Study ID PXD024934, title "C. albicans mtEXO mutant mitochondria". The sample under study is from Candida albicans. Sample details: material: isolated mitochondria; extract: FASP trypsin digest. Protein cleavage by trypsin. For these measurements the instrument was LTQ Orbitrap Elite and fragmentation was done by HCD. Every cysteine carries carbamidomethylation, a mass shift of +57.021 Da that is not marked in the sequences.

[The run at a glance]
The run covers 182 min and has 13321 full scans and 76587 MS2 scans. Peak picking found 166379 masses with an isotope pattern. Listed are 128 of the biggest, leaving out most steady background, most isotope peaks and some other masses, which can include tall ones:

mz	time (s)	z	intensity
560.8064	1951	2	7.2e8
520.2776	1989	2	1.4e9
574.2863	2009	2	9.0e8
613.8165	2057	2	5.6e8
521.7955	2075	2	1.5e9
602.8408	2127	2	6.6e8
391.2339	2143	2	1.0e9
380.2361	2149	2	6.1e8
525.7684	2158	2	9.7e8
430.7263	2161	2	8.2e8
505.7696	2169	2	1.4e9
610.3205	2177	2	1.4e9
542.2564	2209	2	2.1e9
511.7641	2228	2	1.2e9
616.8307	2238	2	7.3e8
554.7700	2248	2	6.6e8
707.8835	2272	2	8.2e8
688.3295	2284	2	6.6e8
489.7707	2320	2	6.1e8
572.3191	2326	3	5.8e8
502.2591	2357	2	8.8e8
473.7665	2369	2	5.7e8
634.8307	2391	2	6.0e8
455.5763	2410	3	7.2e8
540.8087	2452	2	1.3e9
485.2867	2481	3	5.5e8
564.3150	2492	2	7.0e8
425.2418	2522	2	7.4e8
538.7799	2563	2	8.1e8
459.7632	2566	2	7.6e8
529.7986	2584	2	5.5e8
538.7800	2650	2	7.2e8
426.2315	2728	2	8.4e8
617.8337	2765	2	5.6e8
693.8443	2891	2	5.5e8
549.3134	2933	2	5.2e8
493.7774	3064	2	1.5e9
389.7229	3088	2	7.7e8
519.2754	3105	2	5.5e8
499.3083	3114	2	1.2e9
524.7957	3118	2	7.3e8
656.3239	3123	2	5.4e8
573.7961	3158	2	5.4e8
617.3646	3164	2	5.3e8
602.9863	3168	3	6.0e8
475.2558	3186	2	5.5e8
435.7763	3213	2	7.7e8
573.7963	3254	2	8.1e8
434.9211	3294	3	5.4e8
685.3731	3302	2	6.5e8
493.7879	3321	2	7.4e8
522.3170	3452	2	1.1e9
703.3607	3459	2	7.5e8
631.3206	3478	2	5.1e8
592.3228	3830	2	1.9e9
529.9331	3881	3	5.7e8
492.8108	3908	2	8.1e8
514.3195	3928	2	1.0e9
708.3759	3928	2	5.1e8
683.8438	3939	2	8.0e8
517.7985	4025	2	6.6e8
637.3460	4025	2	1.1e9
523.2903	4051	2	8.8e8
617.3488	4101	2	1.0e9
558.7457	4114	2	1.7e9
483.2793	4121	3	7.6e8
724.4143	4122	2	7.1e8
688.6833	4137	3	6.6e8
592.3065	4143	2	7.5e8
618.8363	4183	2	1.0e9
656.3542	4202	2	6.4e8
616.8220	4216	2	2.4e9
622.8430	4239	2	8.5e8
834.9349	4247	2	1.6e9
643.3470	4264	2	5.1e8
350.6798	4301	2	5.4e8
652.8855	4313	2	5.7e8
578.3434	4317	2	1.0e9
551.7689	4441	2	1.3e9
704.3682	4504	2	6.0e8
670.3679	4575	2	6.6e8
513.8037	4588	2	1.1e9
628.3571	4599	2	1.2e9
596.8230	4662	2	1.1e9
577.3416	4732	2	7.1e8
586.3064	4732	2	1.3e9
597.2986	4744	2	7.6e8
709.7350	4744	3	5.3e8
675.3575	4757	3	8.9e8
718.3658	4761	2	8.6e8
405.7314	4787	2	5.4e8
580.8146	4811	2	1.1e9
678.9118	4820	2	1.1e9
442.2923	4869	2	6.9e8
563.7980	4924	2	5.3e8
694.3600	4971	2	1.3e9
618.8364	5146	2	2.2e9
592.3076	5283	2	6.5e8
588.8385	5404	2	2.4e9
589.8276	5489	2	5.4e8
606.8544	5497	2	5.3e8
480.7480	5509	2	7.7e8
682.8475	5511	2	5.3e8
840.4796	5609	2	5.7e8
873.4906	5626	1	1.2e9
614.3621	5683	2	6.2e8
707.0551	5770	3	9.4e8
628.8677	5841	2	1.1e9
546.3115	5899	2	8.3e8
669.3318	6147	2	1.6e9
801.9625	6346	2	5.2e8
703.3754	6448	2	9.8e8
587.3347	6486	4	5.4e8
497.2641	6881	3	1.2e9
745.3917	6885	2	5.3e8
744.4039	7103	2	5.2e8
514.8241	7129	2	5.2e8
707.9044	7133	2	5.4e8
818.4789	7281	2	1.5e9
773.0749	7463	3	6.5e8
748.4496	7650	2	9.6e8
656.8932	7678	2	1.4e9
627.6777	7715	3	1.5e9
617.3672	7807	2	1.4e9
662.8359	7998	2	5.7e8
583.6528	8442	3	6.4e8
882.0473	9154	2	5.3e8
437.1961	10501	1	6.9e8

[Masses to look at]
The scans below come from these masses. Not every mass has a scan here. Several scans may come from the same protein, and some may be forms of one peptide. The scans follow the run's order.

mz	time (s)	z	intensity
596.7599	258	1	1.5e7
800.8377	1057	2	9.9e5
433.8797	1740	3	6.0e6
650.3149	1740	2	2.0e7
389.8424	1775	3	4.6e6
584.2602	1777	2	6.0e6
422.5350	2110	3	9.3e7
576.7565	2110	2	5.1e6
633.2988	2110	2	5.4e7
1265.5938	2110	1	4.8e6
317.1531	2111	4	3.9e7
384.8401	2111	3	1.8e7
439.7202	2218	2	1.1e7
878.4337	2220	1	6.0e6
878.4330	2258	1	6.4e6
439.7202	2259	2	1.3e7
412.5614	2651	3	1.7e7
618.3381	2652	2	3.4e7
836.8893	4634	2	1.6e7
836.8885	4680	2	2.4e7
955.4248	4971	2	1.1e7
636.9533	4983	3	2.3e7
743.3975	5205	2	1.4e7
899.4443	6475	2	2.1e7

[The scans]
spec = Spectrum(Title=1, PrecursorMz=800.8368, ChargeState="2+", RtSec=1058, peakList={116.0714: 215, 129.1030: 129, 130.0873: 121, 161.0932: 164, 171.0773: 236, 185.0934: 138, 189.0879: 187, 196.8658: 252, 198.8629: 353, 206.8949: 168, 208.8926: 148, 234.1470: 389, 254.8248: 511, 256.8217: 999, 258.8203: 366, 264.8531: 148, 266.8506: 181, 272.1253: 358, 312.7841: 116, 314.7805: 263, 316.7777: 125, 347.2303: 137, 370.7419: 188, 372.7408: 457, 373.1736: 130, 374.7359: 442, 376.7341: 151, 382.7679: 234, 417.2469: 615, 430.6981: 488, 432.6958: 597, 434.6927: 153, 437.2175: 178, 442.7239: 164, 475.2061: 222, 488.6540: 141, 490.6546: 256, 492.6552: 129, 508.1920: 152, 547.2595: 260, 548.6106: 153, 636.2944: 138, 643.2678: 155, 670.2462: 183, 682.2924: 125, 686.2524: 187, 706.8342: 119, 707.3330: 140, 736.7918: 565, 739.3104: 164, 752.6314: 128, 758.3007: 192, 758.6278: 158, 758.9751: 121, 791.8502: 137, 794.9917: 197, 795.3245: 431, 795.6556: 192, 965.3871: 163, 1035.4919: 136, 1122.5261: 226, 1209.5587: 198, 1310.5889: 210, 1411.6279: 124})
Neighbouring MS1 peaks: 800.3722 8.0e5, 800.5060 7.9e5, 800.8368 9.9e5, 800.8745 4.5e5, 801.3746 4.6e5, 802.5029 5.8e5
Marked peaks: none made
Best match: not identified

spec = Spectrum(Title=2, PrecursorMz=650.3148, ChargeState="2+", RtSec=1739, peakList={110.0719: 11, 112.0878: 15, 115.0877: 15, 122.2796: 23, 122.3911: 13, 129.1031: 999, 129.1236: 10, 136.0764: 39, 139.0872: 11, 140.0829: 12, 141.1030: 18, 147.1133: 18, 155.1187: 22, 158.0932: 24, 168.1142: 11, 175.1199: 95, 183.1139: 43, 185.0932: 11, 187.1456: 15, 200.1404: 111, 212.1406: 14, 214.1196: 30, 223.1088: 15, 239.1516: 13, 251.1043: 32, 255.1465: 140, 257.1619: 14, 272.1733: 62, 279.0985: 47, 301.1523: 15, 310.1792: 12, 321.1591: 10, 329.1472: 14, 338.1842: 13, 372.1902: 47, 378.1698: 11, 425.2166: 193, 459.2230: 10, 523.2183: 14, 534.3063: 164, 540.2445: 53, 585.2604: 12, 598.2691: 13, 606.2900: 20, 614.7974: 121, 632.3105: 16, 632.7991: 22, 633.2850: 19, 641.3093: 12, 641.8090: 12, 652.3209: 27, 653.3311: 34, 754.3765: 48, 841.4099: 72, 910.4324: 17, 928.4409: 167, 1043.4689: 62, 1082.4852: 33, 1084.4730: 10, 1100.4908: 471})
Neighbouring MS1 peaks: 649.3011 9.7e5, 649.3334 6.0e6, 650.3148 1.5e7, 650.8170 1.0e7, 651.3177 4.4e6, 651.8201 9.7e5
Marked peaks: {"y1+": 175.1199, "y2+": 338.1842, "y3+": 425.2166, "y4+": 540.2445, "y5+": 653.3311, "y6+": 754.3765, "y7+": 841.4099, "y8+": 928.4409, "y9+": 1043.4689, "y10+": 1100.4908, "y11++": 614.7974, "b2+": 200.1404, "b3+": 257.1619, "b4+": 372.1902, "b5+": 459.2230, "y1-NH3+": 158.0932, "y2-NH3+": 321.1591, "y4-NH3+": 523.2183, "y8-H2O+": 910.4324, "y10-H2O+": 1082.4852, "y11-NH3++": 606.2900, "b2-NH3+": 183.1139, "b3-H2O+": 239.1516, "prec-H2O++": 641.3093, "prec-NH3++": 641.8090, "internal SY-CO": 223.1088, "internal SY": 251.1043, "internal KGD": 301.1523, "immonium R-NH3": 112.0878, "immonium Y": 136.0764}
Best match: AKGDSSTIDSYR (prob. 99%)

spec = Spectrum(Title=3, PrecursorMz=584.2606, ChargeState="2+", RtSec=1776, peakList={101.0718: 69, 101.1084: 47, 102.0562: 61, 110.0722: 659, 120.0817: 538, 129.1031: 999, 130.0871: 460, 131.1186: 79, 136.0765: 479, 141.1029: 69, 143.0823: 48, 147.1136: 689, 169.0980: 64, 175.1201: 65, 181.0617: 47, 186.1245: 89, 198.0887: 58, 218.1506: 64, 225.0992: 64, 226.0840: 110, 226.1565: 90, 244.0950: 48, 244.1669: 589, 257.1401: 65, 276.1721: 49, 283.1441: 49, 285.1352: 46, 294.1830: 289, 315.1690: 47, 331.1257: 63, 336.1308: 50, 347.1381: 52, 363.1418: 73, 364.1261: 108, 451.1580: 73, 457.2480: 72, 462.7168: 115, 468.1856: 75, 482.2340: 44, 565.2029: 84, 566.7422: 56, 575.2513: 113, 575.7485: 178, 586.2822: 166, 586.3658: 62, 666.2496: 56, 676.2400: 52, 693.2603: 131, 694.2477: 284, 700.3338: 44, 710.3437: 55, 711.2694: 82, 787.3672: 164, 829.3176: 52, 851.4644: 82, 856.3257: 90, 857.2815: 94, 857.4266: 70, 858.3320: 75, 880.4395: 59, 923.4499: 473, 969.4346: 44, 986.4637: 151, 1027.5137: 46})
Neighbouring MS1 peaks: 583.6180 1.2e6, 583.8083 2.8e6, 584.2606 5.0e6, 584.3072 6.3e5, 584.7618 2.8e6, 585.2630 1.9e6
Marked peaks: {"y1+": 147.1136, "y2+": 294.1830, "y3+": 457.2480, "y5+": 700.3338, "y6+": 787.3672, "y7++": 462.7168, "b2+": 244.0950, "b4+": 468.1856, "b6+": 711.2694, "y1-H2O+": 129.1031, "y1-NH3+": 130.0871, "y2-H2O+": 276.1721, "y4-NH3++": 285.1352, "b2-H2O+": 226.0840, "b3-H2O+": 363.1418, "b3-NH3+": 364.1261, "b4-NH3+": 451.1580, "b5-NH3+": 565.2029, "b6-H2O+": 693.2603, "b6-NH3+": 694.2477, "b6-H2O++": 347.1381, "b7-H2O+": 856.3257, "a1+": 101.0718, "prec-H2O++": 575.2513, "prec-NH3++": 575.7485, "internal HS": 225.0992, "internal SNE": 331.1257, "immonium K": 101.1084, "immonium E": 102.0562, "immonium H": 110.0722, "immonium F": 120.0817, "immonium Y": 136.0765}
Best match: QDHSNEYFK (prob. 99%)

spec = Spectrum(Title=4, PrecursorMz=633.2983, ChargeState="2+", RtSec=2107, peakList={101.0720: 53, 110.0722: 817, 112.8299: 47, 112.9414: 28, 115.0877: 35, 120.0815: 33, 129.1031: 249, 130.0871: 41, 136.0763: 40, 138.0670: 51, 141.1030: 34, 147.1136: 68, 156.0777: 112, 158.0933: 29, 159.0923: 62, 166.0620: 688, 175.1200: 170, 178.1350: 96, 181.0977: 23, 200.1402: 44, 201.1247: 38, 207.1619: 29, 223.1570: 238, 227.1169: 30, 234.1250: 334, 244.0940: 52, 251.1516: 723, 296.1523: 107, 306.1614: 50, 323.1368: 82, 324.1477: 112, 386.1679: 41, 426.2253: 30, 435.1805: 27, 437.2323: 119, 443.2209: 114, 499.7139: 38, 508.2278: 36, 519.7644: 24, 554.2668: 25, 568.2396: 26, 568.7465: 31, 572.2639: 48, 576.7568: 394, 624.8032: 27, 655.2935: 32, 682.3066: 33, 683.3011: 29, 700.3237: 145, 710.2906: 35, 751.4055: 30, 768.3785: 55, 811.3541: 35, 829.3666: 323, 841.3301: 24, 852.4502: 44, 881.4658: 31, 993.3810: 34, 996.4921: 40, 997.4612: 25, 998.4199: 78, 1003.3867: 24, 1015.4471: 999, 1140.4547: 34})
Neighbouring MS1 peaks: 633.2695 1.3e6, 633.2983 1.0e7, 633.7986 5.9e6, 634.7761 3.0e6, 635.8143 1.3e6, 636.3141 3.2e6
Marked peaks: {"y1+": 175.1200, "y2+": 306.1614, "y3+": 443.2209, "y4+": 572.2639, "y5+": 700.3237, "y6+": 829.3666, "y7+": 1015.4471, "y7++": 508.2278, "y8++": 576.7568, "b2+": 251.1516, "b3+": 437.2323, "y1-NH3+": 158.0933, "y5-H2O+": 682.3066, "y5-NH3+": 683.3011, "y6-H2O+": 811.3541, "y7-NH3+": 998.4199, "y7-NH3++": 499.7139, "y8-NH3++": 568.2396, "a2+": 223.1570, "internal HW-CO": 296.1523, "internal HW": 324.1477, "immonium Q": 101.0720, "immonium H": 110.0722, "immonium W": 159.0923, "y8-NH3++ iso1": 568.7465}
Best match: IHWEQEHMR (prob. 99%)
Probably mixed in: AAQDILNDHNR/2 at m/z 633.82, with b4+ 386.1679, y3+ 426.2253, y5+ 655.2935, y6+ 768.3785, y7+ 881.4658, y8+ 996.4921

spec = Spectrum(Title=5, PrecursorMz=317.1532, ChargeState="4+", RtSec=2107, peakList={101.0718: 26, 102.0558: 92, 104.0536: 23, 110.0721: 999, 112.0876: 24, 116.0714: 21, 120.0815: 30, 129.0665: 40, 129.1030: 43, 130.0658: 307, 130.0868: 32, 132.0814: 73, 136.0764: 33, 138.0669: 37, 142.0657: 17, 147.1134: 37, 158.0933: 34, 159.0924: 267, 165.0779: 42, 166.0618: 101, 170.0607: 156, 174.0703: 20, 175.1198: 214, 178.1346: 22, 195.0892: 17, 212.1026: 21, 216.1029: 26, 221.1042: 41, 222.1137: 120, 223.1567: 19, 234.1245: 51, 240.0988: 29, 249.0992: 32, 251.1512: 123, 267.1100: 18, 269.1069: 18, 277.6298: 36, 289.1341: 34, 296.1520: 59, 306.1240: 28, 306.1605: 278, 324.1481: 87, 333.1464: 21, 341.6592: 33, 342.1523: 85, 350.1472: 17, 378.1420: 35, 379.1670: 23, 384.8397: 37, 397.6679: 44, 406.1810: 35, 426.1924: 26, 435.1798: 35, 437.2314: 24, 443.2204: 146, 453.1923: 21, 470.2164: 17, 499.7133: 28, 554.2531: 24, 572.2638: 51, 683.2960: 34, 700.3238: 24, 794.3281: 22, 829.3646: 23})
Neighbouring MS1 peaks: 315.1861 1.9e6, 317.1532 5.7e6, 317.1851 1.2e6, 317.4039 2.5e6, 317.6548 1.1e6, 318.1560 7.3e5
Same neutral mass as scan 4, in a different charge state and at about the same time. Recurring here: scan 4's b2+, b3+, y1+, y2+, y3+, y4+, y5+ and y6+.
Marked peaks: {"y1+": 175.1198, "y2+": 306.1605, "y3+": 443.2204, "y3++": 222.1137, "y4+": 572.2638, "y5+": 700.3238, "y6+": 829.3646, "y8+++": 384.8397, "b2+": 251.1512, "b3+": 437.2314, "y1-NH3+": 158.0933, "y2-NH3+": 289.1341, "y3-NH3+": 426.1924, "y4-H2O+": 554.2531, "y4-H2O++": 277.6298, "y5-NH3+": 683.2960, "y5-H2O++": 341.6592, "y5-NH3++": 342.1523, "y6-H2O++": 406.1810, "y7-NH3++": 499.7133, "a2+": 223.1567, "internal EH-H2O": 249.0992, "internal EH": 267.1100, "internal HM": 269.1069, "internal HW-CO": 296.1520, "internal HW": 324.1481, "internal HWE-H2O": 435.1798, "internal HWE": 453.1923, "immonium Q": 101.0718, "immonium E": 102.0558, "immonium M": 104.0536, "immonium H": 110.0721, "immonium R-NH3": 112.0876, "immonium W": 159.0924}
Best match: IHWEQEHMR (prob. 99%)

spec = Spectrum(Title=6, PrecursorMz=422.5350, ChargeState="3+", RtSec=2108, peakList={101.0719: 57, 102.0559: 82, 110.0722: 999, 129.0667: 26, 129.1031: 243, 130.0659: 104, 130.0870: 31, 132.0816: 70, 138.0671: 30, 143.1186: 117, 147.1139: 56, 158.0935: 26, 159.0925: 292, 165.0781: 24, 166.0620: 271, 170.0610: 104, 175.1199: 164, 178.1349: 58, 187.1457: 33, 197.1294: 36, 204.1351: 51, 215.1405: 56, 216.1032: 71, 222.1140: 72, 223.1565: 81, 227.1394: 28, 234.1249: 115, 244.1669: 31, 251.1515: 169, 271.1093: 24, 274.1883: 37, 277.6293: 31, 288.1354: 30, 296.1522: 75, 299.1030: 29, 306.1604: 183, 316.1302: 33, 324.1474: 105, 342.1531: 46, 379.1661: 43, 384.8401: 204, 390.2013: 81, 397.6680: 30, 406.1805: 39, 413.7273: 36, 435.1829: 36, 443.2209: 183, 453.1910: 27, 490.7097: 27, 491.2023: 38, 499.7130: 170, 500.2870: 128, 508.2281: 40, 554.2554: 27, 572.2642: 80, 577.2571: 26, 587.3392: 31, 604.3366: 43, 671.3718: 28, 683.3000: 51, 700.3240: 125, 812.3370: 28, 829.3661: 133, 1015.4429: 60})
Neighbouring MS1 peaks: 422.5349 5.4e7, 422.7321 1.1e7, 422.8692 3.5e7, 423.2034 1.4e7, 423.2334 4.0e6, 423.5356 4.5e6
The same neutral mass as scan 5, at another charge and at about the same time. The peaks in common include scan 5's y1+, y2+, y3+, y3++, y4+, y5+, y6+ and y8+++.
Marked peaks: {"y1+": 175.1199, "y2+": 306.1604, "y3+": 443.2209, "y3++": 222.1140, "y4+": 572.2642, "y5+": 700.3240, "y6+": 829.3661, "y7+": 1015.4429, "y7++": 508.2281, "y8+++": 384.8401, "b2+": 251.1515, "y1-NH3+": 158.0935, "y4-H2O+": 554.2554, "y4-H2O++": 277.6293, "y5-NH3+": 683.3000, "y5-NH3++": 342.1531, "y6-NH3+": 812.3370, "y6-H2O++": 406.1805, "y7-NH3++": 499.7130, "a2+": 223.1565, "internal WE-CO": 288.1354, "internal HW-CO": 296.1522, "internal WE": 316.1302, "internal HW": 324.1474, "internal HWE-H2O": 435.1829, "internal HWE": 453.1910, "immonium Q": 101.0719, "immonium E": 102.0559, "immonium H": 110.0722, "immonium W": 159.0925}
Best match: IHWEQEHMR (prob. 99%)

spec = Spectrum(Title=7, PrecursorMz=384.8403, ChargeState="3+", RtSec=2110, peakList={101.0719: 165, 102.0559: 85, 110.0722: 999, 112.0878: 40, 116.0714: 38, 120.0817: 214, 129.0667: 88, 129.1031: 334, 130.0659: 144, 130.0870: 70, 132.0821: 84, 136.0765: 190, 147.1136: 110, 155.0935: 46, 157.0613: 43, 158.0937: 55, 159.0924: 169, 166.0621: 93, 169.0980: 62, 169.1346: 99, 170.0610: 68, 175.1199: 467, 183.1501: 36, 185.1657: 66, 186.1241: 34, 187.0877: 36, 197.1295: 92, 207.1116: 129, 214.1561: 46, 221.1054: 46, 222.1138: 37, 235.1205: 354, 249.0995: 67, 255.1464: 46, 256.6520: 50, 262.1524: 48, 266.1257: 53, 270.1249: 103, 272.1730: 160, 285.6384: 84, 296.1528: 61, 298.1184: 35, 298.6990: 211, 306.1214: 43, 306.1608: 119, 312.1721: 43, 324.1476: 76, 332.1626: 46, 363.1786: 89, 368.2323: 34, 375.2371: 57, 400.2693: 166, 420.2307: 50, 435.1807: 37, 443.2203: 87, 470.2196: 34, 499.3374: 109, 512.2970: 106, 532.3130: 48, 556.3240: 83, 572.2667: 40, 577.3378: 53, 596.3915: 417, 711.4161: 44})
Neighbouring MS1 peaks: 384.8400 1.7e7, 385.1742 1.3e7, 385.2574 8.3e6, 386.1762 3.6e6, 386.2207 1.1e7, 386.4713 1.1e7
Compared with scan 4, the neutral mass is about 113.08 Da lighter. The two peak together, so the shorter may have broken off the longer in the ion source. Recurring here: that scan's y1+, y2+, y3+ and y4+. Shifted by that mass: scan 4's b3+ to 324.1476 (b2+ here).
Marked peaks: {"y1+": 175.1199, "y2+": 306.1608, "y3+": 443.2203, "y3++": 222.1138, "y4+": 572.2667, "b2+": 324.1476, "y1-NH3+": 158.0937, "b3-H2O+": 435.1807, "a2+": 296.1528, "immonium Q": 101.0719, "immonium E": 102.0559, "immonium H": 110.0722, "immonium R-NH3": 112.0878, "immonium W": 159.0924}
Best match: HWEQEHMR (prob. 95%)

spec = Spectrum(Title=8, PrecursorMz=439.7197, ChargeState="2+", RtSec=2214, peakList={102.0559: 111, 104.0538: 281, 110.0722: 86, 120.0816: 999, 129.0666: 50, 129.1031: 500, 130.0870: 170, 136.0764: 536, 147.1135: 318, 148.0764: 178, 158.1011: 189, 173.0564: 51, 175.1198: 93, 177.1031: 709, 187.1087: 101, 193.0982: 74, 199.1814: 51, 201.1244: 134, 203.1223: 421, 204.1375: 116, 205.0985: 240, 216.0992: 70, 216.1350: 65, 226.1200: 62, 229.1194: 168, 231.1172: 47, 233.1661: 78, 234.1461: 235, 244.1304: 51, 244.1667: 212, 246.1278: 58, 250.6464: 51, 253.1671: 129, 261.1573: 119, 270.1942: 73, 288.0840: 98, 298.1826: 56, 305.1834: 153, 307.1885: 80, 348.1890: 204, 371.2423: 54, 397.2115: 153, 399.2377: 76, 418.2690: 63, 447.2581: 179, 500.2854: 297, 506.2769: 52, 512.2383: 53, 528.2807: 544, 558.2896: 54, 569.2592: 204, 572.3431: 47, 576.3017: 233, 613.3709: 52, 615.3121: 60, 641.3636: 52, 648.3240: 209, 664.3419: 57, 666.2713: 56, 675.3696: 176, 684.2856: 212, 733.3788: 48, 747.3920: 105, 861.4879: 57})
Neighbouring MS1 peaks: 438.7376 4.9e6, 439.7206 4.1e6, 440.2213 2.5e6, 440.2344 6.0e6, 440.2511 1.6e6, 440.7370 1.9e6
Marked peaks: {"y1+": 147.1135, "y2+": 204.1375, "y3+": 305.1834, "y4+": 418.2690, "y6+": 648.3240, "y7+": 747.3920, "b2+": 231.1172, "y1-H2O+": 129.1031, "y1-NH3+": 130.0870, "y2-NH3+": 187.1087, "y4-NH3++": 201.1244, "a2+": 203.1223, "immonium M": 104.0538}
Best match: MVDDLTGK (prob. 99%)

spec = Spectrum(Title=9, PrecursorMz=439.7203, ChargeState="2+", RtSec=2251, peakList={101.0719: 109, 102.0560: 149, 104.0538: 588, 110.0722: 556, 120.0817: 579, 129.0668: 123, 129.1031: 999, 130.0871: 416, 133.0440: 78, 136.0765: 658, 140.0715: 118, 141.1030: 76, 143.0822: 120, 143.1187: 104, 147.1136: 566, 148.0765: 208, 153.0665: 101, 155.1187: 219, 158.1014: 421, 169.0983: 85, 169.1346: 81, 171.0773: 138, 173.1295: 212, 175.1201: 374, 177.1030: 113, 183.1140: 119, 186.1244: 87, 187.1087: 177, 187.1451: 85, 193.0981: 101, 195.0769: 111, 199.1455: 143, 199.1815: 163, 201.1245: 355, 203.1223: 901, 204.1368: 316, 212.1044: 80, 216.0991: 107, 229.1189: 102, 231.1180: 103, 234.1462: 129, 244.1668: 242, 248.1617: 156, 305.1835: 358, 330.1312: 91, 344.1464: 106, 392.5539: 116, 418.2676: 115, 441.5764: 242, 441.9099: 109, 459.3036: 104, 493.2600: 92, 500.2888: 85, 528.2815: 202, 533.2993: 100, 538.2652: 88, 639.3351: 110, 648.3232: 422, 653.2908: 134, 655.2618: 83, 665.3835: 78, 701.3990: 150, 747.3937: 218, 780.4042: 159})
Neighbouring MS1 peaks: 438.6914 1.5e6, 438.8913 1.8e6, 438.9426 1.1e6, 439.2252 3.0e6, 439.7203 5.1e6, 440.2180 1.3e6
The same precursor as scan 8. Shared peaks include that scan's b2+, y1+, y2+, y3+, y4+, y6+ and y7+.
Marked peaks: {"y1+": 147.1136, "y2+": 204.1368, "y3+": 305.1835, "y4+": 418.2676, "y5+": 533.2993, "y6+": 648.3232, "y7+": 747.3937, "b2+": 231.1180, "y1-H2O+": 129.1031, "y1-NH3+": 130.0871, "y2-H2O+": 186.1244, "y2-NH3+": 187.1087, "y4-NH3++": 201.1245, "a2+": 203.1223, "internal VDD": 330.1312, "internal DDL": 344.1464, "immonium M": 104.0538}
Best match: MVDDLTGK (prob. 99%)

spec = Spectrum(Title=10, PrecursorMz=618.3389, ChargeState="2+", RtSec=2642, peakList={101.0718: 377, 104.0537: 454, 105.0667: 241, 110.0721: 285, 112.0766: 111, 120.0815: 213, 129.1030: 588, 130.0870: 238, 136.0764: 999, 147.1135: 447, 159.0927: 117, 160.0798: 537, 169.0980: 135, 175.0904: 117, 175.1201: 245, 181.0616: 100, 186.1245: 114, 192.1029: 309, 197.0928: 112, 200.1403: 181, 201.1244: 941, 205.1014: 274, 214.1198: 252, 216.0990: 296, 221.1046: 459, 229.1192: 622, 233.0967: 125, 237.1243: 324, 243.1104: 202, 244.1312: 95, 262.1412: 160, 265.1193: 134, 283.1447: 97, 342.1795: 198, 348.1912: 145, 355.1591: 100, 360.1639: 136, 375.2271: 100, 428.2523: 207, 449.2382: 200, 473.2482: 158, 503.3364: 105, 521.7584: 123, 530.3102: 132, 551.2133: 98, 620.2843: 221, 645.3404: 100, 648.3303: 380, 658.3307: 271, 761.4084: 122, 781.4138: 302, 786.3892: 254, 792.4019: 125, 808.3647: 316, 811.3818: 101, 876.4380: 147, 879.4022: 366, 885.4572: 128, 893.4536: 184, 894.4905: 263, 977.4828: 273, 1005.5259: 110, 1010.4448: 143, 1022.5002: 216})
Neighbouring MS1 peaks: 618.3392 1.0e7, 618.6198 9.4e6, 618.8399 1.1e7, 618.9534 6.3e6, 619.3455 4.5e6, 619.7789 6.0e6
Marked peaks: {"y1+": 147.1135, "y2+": 262.1412, "y3+": 375.2271, "y6+": 781.4138, "y7+": 894.4905, "b2+": 214.1198, "b3+": 342.1795, "y1-H2O+": 129.1030, "y1-NH3+": 130.0870, "y2-H2O+": 244.1312, "y8-NH3+": 1005.5259, "b2-NH3+": 197.0928, "a2+": 186.1245, "immonium Q": 101.0718, "immonium Y": 136.0764}
Best match: VNQLYDKLDK (prob. 99%)

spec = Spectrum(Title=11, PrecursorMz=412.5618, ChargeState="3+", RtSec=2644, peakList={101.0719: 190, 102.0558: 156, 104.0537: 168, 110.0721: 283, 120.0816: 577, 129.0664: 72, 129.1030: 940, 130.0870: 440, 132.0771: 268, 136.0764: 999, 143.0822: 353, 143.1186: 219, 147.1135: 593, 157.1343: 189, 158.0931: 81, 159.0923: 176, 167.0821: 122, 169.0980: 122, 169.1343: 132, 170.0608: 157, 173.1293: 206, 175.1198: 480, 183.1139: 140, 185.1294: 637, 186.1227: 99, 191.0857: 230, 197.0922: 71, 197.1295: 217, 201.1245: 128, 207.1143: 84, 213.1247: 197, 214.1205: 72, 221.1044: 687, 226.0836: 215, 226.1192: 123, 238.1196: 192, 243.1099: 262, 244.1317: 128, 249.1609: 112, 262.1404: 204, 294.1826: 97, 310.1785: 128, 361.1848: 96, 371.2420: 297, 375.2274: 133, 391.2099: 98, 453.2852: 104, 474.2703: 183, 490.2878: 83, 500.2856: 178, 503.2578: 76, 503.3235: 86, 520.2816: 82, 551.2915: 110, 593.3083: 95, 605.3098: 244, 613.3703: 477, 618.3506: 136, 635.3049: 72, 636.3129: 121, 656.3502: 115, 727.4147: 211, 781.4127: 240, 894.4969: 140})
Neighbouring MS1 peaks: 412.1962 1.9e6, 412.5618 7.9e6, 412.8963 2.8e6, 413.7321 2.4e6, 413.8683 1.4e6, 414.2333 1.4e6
The same neutral mass as scan 10, at another charge and at about the same time. The peaks in common include that scan's b2+, y1+, y2+, y3+, y6+ and y7+.
Marked peaks: {"y1+": 147.1135, "y2+": 262.1404, "y3+": 375.2274, "y4+": 503.3235, "y5+": 618.3506, "y6+": 781.4127, "y6++": 391.2099, "y7+": 894.4969, "b2+": 214.1205, "y1-H2O+": 129.1030, "y1-NH3+": 130.0870, "y2-H2O+": 244.1317, "b2-NH3+": 197.0922, "a2+": 186.1227, "internal LYDK": 520.2816, "immonium Q": 101.0719, "immonium Y": 136.0764}
Best match: VNQLYDKLDK (prob. 99%)

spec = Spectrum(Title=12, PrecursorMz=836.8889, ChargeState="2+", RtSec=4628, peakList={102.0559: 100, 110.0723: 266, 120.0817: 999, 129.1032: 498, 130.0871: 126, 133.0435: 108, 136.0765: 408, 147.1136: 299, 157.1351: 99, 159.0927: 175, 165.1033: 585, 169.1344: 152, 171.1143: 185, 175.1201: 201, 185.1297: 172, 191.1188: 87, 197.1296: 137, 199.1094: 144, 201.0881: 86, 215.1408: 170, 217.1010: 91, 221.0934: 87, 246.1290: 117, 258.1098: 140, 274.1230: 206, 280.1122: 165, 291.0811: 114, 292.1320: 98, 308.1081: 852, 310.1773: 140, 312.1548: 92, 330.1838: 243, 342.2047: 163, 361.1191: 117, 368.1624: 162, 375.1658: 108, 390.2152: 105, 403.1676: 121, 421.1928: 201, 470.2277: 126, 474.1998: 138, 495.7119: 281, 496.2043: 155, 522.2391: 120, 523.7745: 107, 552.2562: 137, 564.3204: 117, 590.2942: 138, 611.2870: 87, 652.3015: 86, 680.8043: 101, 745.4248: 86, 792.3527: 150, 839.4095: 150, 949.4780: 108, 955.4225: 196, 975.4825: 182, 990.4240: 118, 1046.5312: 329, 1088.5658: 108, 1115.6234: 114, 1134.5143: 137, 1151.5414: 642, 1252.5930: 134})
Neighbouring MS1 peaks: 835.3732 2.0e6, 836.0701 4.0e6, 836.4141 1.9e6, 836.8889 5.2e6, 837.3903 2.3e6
Marked peaks: {"y1+": 147.1136, "y5+": 590.2942, "y7+": 792.3527, "y8+": 955.4225, "y10+": 1151.5414, "y11+": 1252.5930, "b2+": 308.1081, "b3+": 421.1928, "b4+": 522.2391, "y1-H2O+": 129.1032, "y1-NH3+": 130.0871, "y10-NH3+": 1134.5143, "a2+": 280.1122, "immonium F": 120.0817, "immonium C(cam)": 133.0435, "immonium Y": 136.0765}
Best match: FCLTPVYSDNTNNK (prob. 99%)

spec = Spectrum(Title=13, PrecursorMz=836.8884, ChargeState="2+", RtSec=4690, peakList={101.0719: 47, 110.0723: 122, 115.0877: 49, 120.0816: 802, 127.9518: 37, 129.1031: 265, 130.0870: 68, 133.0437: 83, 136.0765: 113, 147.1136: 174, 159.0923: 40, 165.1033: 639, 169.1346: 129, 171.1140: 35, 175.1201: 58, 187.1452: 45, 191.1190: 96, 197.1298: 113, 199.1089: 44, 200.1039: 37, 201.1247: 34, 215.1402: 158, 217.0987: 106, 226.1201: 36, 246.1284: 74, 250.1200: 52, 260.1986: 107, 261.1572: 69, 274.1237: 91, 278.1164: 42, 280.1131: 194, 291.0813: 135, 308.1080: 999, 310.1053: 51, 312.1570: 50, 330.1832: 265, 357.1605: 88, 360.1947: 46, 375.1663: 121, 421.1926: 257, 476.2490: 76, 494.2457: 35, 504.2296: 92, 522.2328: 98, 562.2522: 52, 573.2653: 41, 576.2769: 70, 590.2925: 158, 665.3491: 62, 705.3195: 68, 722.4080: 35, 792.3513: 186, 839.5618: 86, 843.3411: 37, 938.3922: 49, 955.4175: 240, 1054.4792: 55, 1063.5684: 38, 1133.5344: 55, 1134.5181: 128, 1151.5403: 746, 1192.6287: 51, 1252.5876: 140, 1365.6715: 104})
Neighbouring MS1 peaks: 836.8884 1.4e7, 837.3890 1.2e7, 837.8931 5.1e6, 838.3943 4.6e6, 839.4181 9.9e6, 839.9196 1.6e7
Same precursor as scan 12. Shared peaks include scan 12's b2+, b3+, y1+, y5+, y7+, y8+, y10+ and y11+.
Marked peaks: {"y1+": 147.1136, "y2+": 261.1572, "y4+": 476.2490, "y5+": 590.2925, "y6+": 705.3195, "y7+": 792.3513, "y8+": 955.4175, "y9+": 1054.4792, "y10+": 1151.5403, "y10++": 576.2769, "y11+": 1252.5876, "y12+": 1365.6715, "b2+": 308.1080, "b3+": 421.1926, "y1-H2O+": 129.1031, "y1-NH3+": 130.0870, "y5-NH3+": 573.2653, "y8-NH3+": 938.3922, "y10-H2O+": 1133.5344, "y10-NH3+": 1134.5181, "b4-H2O+": 504.2296, "a2+": 280.1131, "internal PV-CO": 169.1346, "internal TP-CO": 171.1140, "internal LT-CO": 187.1452, "internal PV": 197.1298, "internal TP": 199.1089, "internal LT": 215.1402, "internal CL-CO": 246.1284, "internal CL": 274.1237, "internal PVY": 360.1947, "internal PVYSD": 562.2522, "immonium F": 120.0816, "immonium C(cam)": 133.0437, "immonium Y": 136.0765}
Best match: FCLTPVYSDNTNNK (prob. 99%)

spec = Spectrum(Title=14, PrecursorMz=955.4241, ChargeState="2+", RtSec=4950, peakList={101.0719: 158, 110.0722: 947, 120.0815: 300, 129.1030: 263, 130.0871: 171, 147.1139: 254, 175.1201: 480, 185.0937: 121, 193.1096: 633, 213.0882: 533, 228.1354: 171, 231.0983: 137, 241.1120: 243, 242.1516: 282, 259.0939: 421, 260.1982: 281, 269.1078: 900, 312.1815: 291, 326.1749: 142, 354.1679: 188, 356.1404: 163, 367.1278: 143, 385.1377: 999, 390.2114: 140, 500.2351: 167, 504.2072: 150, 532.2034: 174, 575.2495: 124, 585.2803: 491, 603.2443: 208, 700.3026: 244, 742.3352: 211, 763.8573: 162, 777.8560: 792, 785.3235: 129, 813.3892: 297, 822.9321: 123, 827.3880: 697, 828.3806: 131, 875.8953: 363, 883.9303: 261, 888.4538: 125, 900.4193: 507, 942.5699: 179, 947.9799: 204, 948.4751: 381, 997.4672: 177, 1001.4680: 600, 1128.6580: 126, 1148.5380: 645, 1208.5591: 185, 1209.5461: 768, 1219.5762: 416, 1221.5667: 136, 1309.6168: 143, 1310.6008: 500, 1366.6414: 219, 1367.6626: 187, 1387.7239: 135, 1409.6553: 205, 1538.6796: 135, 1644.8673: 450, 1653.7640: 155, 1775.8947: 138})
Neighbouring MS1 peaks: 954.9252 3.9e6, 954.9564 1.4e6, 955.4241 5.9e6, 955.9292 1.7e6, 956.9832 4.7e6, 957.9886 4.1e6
Marked peaks: {"y1+": 175.1201, "y2+": 312.1815, "y5+": 585.2803, "y6+": 700.3026, "y7+": 813.3892, "y8+": 900.4193, "y9+": 1001.4680, "y10+": 1148.5380, "y11+": 1219.5762, "y12+": 1366.6414, "y14+": 1538.6796, "y16++": 875.8953, "b12+": 1209.5461, "a3+": 228.1354, "internal PDGD": 385.1377, "internal PDGDF": 532.2034, "internal PDGDFA": 603.2443, "immonium H": 110.0722, "immonium F": 120.0815}
Best match: SAPDGDFAFTSLDSGEHR picked at isotope +1 (prob. 99%)

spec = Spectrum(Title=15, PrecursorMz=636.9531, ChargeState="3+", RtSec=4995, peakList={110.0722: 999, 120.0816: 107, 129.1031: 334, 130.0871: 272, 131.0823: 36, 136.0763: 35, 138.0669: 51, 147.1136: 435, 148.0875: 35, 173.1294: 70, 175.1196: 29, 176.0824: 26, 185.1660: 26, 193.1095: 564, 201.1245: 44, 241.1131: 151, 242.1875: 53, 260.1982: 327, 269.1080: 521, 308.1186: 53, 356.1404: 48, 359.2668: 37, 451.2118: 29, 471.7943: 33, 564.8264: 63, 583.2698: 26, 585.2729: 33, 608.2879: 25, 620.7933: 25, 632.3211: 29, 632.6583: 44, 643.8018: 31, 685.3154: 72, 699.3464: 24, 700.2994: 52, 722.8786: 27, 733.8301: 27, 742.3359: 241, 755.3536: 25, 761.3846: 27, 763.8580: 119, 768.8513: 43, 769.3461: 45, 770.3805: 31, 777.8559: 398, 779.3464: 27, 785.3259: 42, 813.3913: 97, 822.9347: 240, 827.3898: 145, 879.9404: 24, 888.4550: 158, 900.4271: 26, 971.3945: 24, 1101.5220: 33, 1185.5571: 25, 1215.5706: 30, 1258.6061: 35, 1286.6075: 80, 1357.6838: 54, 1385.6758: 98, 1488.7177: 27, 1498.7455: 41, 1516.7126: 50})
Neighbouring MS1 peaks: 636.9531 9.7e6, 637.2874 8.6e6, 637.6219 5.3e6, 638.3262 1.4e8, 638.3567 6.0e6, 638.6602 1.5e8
Marked peaks: {"y1+": 175.1196, "y5+": 585.2729, "y6+": 700.2994, "y7+": 813.3913, "y8+": 900.4271, "y4-NH3++": 241.1131, "a2+": 131.0823, "immonium H": 110.0722, "immonium F": 120.0816}
Best match: SAPDGDFAFTSLDSGEHR (prob. 90%)

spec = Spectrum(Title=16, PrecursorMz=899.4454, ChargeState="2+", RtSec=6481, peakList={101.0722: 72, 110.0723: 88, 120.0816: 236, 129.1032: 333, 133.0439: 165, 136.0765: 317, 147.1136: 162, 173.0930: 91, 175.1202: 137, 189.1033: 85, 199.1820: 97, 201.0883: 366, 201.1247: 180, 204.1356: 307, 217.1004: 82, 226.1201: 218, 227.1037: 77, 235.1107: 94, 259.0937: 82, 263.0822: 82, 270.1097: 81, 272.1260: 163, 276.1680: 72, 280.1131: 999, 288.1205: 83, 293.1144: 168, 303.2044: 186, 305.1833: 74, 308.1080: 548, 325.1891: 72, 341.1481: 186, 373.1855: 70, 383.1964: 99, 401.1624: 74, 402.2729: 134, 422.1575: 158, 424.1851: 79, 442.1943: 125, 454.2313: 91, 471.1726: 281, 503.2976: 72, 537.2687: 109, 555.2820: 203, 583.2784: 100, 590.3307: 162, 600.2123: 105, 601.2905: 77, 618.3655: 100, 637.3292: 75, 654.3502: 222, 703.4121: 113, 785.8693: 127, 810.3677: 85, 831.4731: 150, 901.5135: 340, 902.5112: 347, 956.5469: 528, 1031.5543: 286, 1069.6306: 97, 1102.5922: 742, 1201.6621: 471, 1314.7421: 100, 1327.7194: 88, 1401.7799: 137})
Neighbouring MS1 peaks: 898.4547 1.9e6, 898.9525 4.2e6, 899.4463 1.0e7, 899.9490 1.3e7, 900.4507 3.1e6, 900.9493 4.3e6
Marked peaks: {"y1+": 147.1136, "y2+": 204.1356, "y3+": 303.2044, "y4+": 402.2729, "y9+": 956.5469, "y10+": 1069.6306, "y12+": 1327.7194, "b2+": 308.1080, "b3+": 471.1726, "b4+": 600.2123, "y1-H2O+": 129.1032, "a1+": 133.0439, "a2+": 280.1131, "internal PEN": 341.1481, "internal YEE": 422.1575, "internal PENT": 442.1943, "internal LPEN": 454.2313, "internal PENTL": 555.2820, "internal PENTLV": 654.3502, "immonium F": 120.0816, "immonium Y": 136.0765}
Best match: CFYEELPENTLVVGK (prob. 99%)

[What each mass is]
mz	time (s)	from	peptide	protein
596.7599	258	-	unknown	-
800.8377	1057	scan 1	unknown	-
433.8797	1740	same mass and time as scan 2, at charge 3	AKGDSSTIDSYR	Uncharacterized protein (Q59WV8)
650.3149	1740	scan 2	AKGDSSTIDSYR	Uncharacterized protein (Q59WV8)
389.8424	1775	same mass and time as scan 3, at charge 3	QDHSNEYFK	ERP5
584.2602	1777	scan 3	QDHSNEYFK	ERP5
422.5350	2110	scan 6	IHWEQEHMR	ERP5
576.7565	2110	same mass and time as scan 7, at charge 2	HWEQEHMR	ERP5
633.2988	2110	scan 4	IHWEQEHMR	ERP5
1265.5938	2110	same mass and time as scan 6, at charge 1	IHWEQEHMR	ERP5
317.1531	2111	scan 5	IHWEQEHMR	ERP5
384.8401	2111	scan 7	HWEQEHMR	ERP5
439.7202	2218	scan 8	MVDDLTGK	ERP5
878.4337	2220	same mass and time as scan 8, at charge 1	MVDDLTGK	ERP5
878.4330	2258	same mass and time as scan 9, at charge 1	MVDDLTGK	ERP5
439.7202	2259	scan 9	MVDDLTGK	ERP5
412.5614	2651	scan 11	VNQLYDKLDK	ERP5
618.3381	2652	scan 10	VNQLYDKLDK	ERP5
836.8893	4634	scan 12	FCLTPVYSDNTNNK	ERP5
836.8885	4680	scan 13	FCLTPVYSDNTNNK	ERP5
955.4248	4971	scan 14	SAPDGDFAFTSLDSGEHR picked at isotope +1	ERP5
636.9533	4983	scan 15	SAPDGDFAFTSLDSGEHR	ERP5
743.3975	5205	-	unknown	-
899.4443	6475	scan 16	CFYEELPENTLVVGK	ERP5

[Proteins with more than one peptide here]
- Scans 3, 4, 5, 6, 7, 8, 9, 10, 11, 12, 13, 14, 15 and 16: 8 peptides of Erp5p (ERP5, A0A1D8PF48). These scans cover residues 34-48, 55-63, 88-119 and 143-169 of its 218 residues.